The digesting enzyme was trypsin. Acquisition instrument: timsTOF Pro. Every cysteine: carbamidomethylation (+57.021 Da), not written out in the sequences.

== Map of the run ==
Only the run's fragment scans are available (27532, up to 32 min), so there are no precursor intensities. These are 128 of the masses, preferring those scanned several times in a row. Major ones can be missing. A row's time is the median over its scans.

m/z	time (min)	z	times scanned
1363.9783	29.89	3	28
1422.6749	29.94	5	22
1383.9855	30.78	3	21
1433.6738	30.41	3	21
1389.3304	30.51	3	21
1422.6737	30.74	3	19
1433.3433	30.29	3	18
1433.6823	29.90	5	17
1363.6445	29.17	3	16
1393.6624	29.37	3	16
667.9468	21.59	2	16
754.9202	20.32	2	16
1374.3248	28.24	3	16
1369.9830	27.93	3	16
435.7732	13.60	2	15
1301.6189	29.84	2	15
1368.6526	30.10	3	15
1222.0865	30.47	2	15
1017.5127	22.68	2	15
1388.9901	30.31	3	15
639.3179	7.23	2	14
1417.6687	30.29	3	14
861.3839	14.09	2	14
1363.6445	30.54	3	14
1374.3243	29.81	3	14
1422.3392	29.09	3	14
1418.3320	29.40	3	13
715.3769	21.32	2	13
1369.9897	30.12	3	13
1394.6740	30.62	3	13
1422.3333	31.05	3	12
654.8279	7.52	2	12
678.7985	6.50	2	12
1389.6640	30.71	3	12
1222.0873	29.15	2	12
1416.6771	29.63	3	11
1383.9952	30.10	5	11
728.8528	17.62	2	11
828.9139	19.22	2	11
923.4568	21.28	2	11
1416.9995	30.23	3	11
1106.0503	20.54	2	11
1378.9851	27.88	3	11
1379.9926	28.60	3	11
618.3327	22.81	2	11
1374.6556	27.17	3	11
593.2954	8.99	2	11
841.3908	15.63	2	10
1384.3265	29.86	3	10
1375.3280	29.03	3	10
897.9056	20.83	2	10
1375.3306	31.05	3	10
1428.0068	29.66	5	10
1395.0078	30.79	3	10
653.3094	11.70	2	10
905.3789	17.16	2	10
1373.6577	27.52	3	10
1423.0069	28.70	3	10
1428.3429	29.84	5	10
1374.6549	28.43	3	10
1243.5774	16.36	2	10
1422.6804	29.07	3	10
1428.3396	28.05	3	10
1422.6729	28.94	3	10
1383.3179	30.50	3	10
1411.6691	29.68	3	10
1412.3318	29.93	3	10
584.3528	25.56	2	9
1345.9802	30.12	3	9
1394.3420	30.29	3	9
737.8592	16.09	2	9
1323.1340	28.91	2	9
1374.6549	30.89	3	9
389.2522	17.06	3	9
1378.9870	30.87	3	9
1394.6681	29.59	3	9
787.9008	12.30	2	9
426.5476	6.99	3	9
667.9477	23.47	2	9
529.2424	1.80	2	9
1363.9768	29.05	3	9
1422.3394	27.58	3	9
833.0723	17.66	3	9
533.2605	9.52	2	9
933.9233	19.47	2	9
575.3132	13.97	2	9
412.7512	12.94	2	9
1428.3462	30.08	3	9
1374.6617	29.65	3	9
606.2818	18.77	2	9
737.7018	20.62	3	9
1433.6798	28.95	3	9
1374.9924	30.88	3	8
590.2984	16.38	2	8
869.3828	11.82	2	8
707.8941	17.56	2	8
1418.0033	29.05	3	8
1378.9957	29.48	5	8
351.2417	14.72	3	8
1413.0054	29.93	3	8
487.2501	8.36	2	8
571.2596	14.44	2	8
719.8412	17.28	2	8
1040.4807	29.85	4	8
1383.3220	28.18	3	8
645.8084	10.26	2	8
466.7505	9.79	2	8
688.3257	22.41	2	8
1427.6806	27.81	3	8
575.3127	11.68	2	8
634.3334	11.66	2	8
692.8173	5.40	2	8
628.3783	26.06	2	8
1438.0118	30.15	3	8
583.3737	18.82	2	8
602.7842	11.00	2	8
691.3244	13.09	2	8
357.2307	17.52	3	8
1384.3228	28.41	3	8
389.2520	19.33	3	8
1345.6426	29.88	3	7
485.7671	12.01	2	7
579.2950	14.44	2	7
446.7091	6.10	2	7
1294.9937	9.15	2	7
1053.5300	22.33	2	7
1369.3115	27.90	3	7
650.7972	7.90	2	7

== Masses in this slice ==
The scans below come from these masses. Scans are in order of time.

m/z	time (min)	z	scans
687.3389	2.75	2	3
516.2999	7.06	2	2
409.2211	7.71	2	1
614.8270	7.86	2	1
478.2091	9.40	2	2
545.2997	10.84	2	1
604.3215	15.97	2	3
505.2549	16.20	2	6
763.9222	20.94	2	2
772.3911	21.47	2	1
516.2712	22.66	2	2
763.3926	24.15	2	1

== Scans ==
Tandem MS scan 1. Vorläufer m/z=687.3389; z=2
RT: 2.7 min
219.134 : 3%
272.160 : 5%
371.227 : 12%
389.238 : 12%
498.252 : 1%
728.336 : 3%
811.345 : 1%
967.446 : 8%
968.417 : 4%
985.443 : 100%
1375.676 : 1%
Ion assignments: no assignments
Sequence: unidentified

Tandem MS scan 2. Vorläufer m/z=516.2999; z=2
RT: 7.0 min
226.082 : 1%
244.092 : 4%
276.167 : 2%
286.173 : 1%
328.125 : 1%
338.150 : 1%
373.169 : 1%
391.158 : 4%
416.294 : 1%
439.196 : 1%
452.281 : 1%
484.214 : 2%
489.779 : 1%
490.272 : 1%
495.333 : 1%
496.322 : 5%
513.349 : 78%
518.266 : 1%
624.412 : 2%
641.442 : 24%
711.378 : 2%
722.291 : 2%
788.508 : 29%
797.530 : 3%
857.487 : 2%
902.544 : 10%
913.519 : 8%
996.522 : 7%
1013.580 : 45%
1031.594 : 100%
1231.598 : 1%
Ion assignments:
b2-H2O 226.082
b2 244.092
int. FK 276.167
b3 391.158
y3 416.294
y4-H2O 495.333
y4-NH3 496.322
y4 513.349
y5-NH3 624.412
y5 641.442
b6-H2O 711.378
y6 788.508
b7 857.487
y7 902.544
parent 1031.594
Sequence: ENFKPLKR
ID confidence: 99%

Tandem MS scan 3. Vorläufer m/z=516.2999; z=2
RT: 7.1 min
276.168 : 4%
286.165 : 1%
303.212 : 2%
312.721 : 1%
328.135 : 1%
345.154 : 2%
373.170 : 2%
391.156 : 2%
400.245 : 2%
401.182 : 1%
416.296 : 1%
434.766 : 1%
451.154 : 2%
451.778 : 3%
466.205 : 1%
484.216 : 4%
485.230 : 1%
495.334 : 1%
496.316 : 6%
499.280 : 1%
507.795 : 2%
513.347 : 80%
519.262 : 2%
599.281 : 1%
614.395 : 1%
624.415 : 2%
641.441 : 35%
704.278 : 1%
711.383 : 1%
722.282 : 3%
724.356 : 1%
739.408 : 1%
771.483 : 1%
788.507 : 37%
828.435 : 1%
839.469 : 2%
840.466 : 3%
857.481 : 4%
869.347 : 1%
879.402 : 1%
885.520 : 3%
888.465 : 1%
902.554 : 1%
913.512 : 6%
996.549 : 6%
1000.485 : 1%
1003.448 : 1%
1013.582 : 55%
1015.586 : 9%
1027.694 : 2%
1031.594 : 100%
Same precursor as scan 2 and at about the same time. Recurring here: scan 2's b3, b7, y3, y4, y5, y6 and y7.
Ion assignments:
int. FK 276.168
y2 303.212
b3 391.156
y3 416.296
y7²⁺ 451.778
y4-H2O 495.334
y4-NH3 496.316
y4 513.347
b5-NH3 599.281
y5-NH3 624.415
y5 641.441
b6-H2O 711.383
y6-NH3 771.483
y6 788.507
b7-H2O 839.469
b7 857.481
y7-NH3 885.520
y7 902.554
parent 1031.594
Sequence: ENFKPLKR
ID confidence: 99%

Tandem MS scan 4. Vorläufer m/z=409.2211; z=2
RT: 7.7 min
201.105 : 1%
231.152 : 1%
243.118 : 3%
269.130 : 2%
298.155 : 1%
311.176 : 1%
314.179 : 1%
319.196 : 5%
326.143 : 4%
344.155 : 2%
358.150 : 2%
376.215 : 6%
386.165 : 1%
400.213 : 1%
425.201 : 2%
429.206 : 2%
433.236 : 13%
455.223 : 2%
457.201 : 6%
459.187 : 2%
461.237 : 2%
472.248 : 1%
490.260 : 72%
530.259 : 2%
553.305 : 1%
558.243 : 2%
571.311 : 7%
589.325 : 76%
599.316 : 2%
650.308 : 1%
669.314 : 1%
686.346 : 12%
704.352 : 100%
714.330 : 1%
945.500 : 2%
Ion assignments:
y3 319.196
y4 376.215
parent-H2O²⁺ 400.213
y5 433.236
y6-H2O 472.248
y6 490.260
y7-H2O 571.311
y7 589.325
y8-H2O 686.346
y8 704.352
Sequence: LDVGGGATK
ID confidence: 99%

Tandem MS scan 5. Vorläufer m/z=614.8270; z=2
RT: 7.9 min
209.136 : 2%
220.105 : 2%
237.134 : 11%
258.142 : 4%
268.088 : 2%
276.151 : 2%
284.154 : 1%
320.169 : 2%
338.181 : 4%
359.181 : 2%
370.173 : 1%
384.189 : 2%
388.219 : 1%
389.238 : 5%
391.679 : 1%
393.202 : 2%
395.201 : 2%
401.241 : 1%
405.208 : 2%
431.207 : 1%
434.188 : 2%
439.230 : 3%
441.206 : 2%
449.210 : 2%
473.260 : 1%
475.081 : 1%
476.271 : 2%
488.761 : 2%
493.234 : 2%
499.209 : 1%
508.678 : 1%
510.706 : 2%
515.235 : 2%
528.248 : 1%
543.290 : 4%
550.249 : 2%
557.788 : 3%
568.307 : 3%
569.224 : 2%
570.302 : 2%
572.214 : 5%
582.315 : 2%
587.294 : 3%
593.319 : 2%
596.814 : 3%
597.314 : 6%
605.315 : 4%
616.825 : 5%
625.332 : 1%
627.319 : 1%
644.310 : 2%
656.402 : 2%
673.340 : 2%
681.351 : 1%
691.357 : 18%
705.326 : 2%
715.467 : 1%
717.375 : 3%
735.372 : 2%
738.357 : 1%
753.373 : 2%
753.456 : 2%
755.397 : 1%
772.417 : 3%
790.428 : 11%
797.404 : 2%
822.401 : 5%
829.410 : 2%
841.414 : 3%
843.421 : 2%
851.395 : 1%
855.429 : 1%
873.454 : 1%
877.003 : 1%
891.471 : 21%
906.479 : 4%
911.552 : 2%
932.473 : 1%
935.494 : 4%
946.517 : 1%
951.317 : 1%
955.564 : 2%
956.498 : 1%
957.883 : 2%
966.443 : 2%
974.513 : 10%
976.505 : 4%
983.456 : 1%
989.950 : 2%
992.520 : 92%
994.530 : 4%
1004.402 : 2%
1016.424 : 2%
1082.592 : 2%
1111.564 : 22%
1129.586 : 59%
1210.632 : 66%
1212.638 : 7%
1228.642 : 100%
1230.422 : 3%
Ion assignments:
a2 209.136
b2 237.134
y2-H2O 258.142
y2 276.151
b3-H2O 320.169
b3 338.181
y3 389.238
b4 439.230
y4 476.271
y5-NH3 587.294
b6 625.332
y6-H2O 673.340
y6 691.357
b7-H2O 735.372
y7-H2O 772.417
y7 790.428
b8-H2O 822.401
y8-H2O 873.454
y8 891.471
b9-H2O 935.494
y9-H2O 974.513
y9 992.520
y10-H2O 1111.564
y10 1129.586
parent 1228.642
Sequence: VHTTVSQSLEK
ID confidence: 99%

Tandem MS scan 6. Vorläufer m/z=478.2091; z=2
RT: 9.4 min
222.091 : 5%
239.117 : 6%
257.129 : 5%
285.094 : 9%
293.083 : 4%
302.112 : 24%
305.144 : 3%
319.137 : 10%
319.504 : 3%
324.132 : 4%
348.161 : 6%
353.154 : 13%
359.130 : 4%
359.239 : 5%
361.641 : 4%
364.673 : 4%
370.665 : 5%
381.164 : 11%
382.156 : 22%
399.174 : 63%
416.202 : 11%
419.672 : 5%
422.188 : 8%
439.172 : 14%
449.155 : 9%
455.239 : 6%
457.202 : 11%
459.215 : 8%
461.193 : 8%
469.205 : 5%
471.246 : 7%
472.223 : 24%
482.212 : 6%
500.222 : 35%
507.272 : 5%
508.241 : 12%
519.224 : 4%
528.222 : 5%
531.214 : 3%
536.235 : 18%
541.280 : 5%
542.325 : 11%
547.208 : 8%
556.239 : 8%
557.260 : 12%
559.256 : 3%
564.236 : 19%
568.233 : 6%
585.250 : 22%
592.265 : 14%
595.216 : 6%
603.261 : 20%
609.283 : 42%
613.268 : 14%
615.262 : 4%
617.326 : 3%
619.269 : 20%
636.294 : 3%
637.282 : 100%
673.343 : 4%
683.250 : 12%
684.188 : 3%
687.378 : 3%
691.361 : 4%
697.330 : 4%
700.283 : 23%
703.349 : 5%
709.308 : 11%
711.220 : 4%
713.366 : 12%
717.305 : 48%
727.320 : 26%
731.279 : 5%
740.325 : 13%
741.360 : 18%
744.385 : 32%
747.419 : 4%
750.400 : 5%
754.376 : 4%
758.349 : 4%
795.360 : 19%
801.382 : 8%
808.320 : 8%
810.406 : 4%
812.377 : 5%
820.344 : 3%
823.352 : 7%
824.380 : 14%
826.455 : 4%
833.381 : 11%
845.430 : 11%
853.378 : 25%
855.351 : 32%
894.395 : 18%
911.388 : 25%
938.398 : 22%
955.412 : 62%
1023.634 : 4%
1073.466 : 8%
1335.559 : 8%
Ion assignments:
b2 239.117
y2-NH3 302.112
y2 319.137
b3 353.154
int. HNF 399.174
y3-NH3 439.172
parent-H2O²⁺ 469.205
a4 472.223
b4-H2O 482.212
b4 500.222
int. HNFH 536.235
y4-H2O 585.250
y4 603.261
a5 609.283
b5-H2O 619.269
b5 637.282
y5-NH3 700.283
y5 717.305
a6 795.360
b6 823.352
parent 955.412
Sequence: THNFHWN
ID confidence: 95%

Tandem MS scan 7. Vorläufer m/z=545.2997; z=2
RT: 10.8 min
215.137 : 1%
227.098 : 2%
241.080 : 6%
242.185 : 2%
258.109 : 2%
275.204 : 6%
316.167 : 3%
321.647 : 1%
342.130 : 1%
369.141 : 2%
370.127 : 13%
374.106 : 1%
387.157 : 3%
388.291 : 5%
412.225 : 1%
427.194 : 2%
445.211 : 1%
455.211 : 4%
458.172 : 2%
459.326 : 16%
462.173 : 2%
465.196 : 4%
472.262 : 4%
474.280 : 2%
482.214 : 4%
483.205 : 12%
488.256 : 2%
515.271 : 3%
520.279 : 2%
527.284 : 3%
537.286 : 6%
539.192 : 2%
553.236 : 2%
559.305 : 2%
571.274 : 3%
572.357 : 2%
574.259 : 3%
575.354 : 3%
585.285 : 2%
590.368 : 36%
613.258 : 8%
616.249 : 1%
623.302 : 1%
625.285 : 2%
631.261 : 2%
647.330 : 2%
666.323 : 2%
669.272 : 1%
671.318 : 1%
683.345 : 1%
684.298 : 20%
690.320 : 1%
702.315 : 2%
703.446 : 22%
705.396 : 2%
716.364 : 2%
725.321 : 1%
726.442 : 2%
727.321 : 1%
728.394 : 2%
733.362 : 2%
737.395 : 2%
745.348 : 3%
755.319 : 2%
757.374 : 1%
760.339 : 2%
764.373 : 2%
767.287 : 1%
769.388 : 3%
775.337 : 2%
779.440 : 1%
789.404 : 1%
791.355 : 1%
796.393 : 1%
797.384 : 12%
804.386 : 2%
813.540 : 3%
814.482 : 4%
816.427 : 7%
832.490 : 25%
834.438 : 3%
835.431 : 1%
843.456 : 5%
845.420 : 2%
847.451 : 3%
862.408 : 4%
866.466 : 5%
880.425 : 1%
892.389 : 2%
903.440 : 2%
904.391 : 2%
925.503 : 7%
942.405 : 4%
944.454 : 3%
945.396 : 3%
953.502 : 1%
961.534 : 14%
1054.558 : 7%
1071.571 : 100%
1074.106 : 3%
Ion assignments:
b2-NH3 241.080
int. LK 242.185
b2 258.109
y2 275.204
int. LMA 316.167
b3-H2O 369.141
b3-NH3 370.127
b3 387.157
y3 388.291
int. ELMA 445.211
y4 459.326
y8-H2O²⁺ 472.262
b4-NH3 483.205
y5 590.368
b5-H2O 613.258
b6-H2O 684.298
b6 702.315
y6 703.446
b7-H2O 797.384
y7-H2O 814.482
y7 832.490
y8 961.534
Sequence: QEELMALKK
ID confidence: 99%

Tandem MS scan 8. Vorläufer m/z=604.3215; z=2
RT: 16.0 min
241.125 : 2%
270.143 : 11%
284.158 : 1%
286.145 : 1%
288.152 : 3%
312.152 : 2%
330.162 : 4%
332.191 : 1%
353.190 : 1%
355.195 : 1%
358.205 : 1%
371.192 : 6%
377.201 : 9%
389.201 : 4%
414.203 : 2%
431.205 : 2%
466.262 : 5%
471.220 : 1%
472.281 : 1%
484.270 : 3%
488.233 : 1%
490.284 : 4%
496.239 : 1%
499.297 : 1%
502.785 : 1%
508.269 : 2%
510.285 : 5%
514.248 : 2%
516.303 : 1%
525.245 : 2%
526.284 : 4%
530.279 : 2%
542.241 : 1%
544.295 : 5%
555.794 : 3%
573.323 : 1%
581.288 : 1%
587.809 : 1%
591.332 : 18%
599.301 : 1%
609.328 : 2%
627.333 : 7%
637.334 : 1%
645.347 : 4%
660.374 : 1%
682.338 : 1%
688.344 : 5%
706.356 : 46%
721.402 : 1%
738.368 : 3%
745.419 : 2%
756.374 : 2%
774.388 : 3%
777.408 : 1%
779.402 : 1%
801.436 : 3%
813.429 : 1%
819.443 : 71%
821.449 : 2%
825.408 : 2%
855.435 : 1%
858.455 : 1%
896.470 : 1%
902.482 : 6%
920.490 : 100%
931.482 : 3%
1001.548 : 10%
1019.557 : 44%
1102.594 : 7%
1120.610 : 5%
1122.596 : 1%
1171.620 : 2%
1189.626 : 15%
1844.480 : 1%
Ion assignments:
b3-H2O 270.143
b3 288.152
int. TLD-H2O 312.152
int. TLD 330.162
b4-H2O 371.192
y3 377.201
b4 389.201
b5-H2O 484.270
y4 490.284
y9²⁺ 510.285
y5-H2O 573.323
y5 591.332
b6-H2O 599.301
y6-H2O 688.344
y6 706.356
y7-H2O 801.436
b8-H2O 813.429
y7 819.443
y8-H2O 902.482
y8 920.490
y9-H2O 1001.548
y9 1019.557
y10-H2O 1102.594
y10 1120.610
Sequence: STVTLDTLTEK
ID confidence: 99%

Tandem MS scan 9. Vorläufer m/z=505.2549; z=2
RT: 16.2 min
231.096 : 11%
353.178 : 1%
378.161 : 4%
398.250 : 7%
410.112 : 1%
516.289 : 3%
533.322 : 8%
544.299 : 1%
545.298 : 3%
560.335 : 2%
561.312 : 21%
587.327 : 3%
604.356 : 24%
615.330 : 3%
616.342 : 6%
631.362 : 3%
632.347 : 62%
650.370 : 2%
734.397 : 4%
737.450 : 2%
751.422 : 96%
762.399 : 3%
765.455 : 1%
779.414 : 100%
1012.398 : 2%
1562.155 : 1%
Ion assignments:
y2 231.096
y3 378.161
b3 398.250
b4 561.312
a5 604.356
b5 632.347
a6 751.422
b6 779.414
Sequence: RIQYAFPD
ID confidence: 98%

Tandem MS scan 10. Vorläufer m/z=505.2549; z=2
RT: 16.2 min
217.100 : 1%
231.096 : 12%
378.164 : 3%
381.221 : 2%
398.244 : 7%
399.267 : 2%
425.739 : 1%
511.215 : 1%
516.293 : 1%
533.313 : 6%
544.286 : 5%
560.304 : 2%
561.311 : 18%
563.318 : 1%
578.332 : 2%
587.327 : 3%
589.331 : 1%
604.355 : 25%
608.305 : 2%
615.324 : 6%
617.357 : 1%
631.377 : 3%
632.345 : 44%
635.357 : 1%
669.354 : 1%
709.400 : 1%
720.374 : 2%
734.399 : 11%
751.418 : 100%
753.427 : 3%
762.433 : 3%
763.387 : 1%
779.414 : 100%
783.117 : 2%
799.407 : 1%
The same precursor as scan 9 and at about the same time. Recurring here: scan 9's b3, b4, b5, b6, y2 and y3.
Ion assignments:
y2 231.096
y3 378.164
b3-NH3 381.221
b3 398.244
a4 533.313
b4-NH3 544.286
b4 561.311
a5 604.355
b5-NH3 615.324
b5 632.345
a6 751.418
b6 779.414
Sequence: RIQYAFPD
ID confidence: 95%

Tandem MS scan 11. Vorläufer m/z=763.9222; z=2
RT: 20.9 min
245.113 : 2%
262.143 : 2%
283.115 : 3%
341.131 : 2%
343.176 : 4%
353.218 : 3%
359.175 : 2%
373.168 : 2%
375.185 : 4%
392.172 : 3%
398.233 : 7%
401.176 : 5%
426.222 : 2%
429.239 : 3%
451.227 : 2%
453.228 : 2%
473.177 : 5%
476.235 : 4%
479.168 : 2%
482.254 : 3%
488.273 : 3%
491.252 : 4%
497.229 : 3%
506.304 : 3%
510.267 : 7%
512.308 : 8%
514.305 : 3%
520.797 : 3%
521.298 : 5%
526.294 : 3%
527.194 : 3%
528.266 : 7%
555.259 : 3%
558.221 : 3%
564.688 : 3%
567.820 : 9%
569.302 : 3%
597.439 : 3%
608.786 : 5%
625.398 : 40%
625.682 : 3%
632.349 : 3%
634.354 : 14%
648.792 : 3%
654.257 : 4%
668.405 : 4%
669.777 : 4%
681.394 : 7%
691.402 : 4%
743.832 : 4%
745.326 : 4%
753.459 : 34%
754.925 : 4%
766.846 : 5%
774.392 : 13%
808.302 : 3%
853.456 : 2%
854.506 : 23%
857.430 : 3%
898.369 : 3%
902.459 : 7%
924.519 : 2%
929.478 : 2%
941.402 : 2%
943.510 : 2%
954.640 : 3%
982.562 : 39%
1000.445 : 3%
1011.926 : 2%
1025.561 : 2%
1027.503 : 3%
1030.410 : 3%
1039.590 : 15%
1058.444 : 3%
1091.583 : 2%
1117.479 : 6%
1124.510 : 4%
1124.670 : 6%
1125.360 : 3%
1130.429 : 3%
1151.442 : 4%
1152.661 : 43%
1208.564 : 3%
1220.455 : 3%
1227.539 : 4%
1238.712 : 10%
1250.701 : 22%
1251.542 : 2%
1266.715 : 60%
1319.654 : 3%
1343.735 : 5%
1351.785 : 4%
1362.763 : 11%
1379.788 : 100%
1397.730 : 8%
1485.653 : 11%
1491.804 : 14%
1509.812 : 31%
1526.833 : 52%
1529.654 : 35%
Ion assignments:
y3 375.185
y4 488.273
b4 512.308
y5-NH3 528.266
b5 625.398
b12-H2O²⁺ 681.394
b6 753.459
parent-H2O²⁺ 754.925
y7 774.392
b7 854.506
y8 902.459
b8 982.562
b9 1039.590
a10 1124.670
b10 1152.661
a11 1238.712
b11 1266.715
b12-NH3 1362.763
b12 1379.788
Sequence: LREILQTQGLNIE
ID confidence: 99%

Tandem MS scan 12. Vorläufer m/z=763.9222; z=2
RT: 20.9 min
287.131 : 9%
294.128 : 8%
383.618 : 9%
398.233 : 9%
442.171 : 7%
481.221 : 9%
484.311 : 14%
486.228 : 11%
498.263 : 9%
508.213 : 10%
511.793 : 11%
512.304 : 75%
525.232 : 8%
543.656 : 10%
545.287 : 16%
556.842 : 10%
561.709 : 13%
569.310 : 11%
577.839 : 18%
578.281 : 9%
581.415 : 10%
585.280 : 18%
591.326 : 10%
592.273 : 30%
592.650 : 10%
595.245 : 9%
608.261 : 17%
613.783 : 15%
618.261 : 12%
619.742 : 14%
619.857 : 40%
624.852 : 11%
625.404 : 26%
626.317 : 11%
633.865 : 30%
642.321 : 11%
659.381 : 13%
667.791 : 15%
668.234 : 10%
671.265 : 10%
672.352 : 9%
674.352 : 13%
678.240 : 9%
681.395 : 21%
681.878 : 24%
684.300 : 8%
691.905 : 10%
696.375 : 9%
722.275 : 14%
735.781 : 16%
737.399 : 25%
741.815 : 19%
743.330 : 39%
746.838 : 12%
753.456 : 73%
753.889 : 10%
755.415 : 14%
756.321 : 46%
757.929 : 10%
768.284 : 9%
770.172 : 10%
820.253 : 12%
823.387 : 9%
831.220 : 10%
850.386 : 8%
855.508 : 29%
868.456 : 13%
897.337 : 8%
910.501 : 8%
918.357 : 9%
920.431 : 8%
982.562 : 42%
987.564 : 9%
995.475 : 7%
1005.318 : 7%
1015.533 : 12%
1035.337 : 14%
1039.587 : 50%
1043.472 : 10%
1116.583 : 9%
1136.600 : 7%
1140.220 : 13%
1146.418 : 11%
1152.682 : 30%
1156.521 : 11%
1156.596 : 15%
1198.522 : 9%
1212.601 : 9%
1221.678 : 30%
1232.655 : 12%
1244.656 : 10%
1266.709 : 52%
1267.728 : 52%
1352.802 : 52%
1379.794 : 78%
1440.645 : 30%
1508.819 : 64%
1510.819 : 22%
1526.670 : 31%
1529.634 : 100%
The same precursor as scan 11 and at about the same time. Recurring here: scan 11's b5, b6, b8, b9, b10, b11 and b12.
Ion assignments:
int. TQG 287.131
b9-NH3²⁺ 511.793
y5 545.287
b11-H2O²⁺ 624.852
b5 625.404
b11²⁺ 633.865
b12-H2O²⁺ 681.395
b12-NH3²⁺ 681.878
b6 753.456
parent-NH3²⁺ 755.415
b8 982.562
y9 1015.533
b9 1039.587
b10 1152.682
b11 1266.709
b12 1379.794
Sequence: LREILQTQGLNIE
ID confidence: 99%

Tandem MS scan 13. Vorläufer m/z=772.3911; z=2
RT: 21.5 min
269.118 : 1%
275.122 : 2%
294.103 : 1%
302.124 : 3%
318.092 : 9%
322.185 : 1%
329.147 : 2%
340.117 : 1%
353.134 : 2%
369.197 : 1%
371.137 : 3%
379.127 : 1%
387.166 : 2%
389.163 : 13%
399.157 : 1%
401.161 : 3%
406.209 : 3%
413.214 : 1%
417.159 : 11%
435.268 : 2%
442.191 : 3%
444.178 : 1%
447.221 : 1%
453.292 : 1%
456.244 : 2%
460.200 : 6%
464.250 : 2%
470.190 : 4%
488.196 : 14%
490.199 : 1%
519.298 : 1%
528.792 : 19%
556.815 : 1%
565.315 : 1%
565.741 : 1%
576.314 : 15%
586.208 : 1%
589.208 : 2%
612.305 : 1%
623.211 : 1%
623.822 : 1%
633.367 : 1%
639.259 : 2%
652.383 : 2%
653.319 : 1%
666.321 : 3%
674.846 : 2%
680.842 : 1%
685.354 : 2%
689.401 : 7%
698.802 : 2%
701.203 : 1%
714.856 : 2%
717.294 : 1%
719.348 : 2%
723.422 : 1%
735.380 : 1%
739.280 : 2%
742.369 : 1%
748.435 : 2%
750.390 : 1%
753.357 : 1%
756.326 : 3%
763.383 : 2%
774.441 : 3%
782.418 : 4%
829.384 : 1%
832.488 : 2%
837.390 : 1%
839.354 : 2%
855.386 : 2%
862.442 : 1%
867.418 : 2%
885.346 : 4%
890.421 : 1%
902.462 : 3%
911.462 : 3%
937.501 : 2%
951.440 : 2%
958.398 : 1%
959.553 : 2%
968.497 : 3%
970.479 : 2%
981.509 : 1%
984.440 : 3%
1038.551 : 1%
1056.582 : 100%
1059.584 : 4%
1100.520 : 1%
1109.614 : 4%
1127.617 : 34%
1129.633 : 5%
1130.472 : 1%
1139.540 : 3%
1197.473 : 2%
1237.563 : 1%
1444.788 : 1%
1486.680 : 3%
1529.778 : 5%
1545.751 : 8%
Ion assignments:
b3 318.092
a4 389.163
y3 406.209
b4 417.159
a5 460.200
b5-H2O 470.190
b5 488.196
y4 519.298
y10²⁺ 528.792
y5 576.314
y6 689.401
b8-NH3 739.280
parent-H2O²⁺ 763.383
b9 855.386
b10-NH3 951.440
y10 1056.582
y11 1127.617
Sequence: SDDVAPGNVLGIMQK
ID confidence: 99%

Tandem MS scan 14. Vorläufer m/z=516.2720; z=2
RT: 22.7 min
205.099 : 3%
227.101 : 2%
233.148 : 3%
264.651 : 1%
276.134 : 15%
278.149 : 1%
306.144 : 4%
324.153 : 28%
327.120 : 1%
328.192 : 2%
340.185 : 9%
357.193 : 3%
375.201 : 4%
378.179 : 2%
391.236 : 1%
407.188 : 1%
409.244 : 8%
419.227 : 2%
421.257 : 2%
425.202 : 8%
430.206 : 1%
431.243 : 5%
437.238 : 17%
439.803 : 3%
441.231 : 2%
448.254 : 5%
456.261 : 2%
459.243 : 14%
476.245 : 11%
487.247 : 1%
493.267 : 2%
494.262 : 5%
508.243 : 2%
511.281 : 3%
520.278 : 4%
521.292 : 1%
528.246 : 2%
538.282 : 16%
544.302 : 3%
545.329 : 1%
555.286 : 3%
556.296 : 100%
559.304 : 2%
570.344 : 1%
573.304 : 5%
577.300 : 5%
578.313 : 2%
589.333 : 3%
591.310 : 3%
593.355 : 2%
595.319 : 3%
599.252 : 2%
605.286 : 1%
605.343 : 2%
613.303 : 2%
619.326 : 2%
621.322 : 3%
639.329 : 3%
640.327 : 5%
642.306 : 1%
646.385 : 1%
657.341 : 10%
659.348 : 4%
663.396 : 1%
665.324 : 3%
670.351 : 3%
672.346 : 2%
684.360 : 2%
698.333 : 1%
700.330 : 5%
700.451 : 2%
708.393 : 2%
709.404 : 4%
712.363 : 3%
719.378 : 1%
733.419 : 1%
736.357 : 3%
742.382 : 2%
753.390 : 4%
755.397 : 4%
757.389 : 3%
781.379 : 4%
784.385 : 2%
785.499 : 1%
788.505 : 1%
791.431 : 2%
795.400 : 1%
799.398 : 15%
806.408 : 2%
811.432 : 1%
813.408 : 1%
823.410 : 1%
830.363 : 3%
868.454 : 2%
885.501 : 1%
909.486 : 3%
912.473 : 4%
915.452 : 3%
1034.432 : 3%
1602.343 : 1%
Ion assignments:
b2 205.099
int. PE 227.101
y2 233.148
b3 276.134
int. PPE-H2O 306.144
int. PPE 324.153
int. PEL 340.185
b4-H2O 357.193
b4 375.201
int. FAVT 419.227
int. TPPE 425.202
int. PPEL 437.238
y4-H2O 441.231
a5 448.254
y4 459.243
b5 476.245
y5-H2O 538.282
b6-H2O 555.286
y5 556.296
b6 573.304
y6-H2O 639.329
y6 657.341
b7 670.351
b8-H2O 781.379
b8 799.398
b9 912.473
Sequence: GFAVTPPELT
ID confidence: 99%

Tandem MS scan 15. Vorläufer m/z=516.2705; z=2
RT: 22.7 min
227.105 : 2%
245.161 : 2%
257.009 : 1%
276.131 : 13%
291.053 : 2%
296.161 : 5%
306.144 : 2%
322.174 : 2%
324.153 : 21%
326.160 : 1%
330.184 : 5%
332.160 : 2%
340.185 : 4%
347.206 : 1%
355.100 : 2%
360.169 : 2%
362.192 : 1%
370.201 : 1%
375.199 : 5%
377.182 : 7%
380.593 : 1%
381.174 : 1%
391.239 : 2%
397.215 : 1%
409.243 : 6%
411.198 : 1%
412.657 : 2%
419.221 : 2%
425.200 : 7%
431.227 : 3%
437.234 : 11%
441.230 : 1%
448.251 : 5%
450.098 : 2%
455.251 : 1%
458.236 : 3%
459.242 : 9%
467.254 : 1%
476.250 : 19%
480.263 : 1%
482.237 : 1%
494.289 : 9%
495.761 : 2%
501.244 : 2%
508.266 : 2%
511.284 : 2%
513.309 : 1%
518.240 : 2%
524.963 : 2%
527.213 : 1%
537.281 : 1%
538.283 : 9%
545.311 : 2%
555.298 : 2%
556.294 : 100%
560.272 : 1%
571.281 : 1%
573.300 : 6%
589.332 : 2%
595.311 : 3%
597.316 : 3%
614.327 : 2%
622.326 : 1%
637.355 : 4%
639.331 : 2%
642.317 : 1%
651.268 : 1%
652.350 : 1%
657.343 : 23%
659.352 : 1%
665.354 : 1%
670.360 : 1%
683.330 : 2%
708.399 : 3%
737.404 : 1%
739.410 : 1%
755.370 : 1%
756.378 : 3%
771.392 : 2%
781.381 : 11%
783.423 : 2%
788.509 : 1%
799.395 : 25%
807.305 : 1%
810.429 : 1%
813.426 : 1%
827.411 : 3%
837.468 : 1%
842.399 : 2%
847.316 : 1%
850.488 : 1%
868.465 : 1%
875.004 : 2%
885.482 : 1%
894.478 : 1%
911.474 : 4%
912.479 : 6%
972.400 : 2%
Same precursor as scan 14 and at about the same time. Shared peaks include scan 14's b5, b6, b7, b8, b9, y4, y5 and y6.
Ion assignments:
b3 276.131
int. TPP 296.161
int. PPE-H2O 306.144
int. PEL-H2O 322.174
int. PPE 324.153
int. PEL 340.185
a4 347.206
y3 362.192
b4 375.199
int. TPPE 425.200
int. PPEL 437.234
y4-H2O 441.230
a5 448.251
b5-H2O 458.236
y4 459.242
b5 476.250
y5-H2O 538.283
b6-H2O 555.298
y5 556.294
b6 573.300
y6-H2O 639.331
b7-H2O 652.350
y6 657.343
b7 670.360
b8-H2O 781.381
b8 799.395
b9-H2O 894.478
b9 912.479
Sequence: GFAVTPPELT
ID confidence: 99%

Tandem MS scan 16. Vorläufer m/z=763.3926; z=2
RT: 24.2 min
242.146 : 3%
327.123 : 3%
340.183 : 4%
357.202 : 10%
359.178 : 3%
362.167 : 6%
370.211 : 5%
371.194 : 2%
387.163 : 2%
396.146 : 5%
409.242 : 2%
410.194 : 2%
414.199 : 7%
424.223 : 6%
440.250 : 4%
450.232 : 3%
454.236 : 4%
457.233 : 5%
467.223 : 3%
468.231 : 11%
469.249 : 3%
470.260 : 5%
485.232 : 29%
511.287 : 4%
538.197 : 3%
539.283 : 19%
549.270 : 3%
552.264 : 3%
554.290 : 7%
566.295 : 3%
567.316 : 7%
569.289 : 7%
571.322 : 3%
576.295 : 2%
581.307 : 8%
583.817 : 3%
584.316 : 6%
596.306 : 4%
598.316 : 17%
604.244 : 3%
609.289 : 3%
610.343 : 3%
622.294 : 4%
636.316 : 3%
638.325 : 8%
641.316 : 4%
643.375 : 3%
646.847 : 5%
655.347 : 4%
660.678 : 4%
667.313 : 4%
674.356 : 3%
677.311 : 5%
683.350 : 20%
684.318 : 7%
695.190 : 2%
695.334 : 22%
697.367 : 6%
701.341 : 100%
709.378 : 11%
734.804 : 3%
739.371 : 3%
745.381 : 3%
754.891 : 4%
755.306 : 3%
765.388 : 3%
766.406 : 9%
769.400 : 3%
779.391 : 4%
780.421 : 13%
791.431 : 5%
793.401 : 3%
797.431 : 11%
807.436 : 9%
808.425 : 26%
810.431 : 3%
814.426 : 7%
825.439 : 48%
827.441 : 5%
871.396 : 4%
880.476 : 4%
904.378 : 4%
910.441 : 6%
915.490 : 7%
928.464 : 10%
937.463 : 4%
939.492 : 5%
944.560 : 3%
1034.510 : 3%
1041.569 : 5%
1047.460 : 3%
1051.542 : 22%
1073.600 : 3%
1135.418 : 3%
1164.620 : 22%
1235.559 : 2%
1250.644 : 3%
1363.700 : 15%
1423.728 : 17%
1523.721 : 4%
Ion assignments:
b3 242.146
int. LPE 340.183
y4 362.167
int. GLNE 414.199
y5-H2O 457.233
b5-H2O 467.223
int. LNEI 470.260
b5 485.232
int. PELQA 539.283
b6 598.316
y7-NH3 684.318
b7-NH3 695.334
y7 701.341
parent-NH3²⁺ 754.891
b8-H2O 807.436
b8-NH3 808.425
y8 814.426
b8 825.439
y9-H2O 910.441
y9 928.464
b10-NH3 1034.510
y10 1041.569
b10 1051.542
b11 1164.620
b13 1363.700
Sequence: AGLNEINLPELQAGS
ID confidence: 99%

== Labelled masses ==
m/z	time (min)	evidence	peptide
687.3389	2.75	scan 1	unassigned
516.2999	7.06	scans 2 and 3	ENFKPLKR
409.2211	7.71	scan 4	LDVGGGATK
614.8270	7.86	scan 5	VHTTVSQSLEK
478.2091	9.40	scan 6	THNFHWN
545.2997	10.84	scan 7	QEELMALKK
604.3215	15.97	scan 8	STVTLDTLTEK
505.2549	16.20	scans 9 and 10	RIQYAFPD
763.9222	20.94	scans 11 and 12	LREILQTQGLNIE
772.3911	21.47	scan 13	SDDVAPGNVLGIMQK
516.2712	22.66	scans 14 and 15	GFAVTPPELT
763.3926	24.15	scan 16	AGLNEINLPELQAGS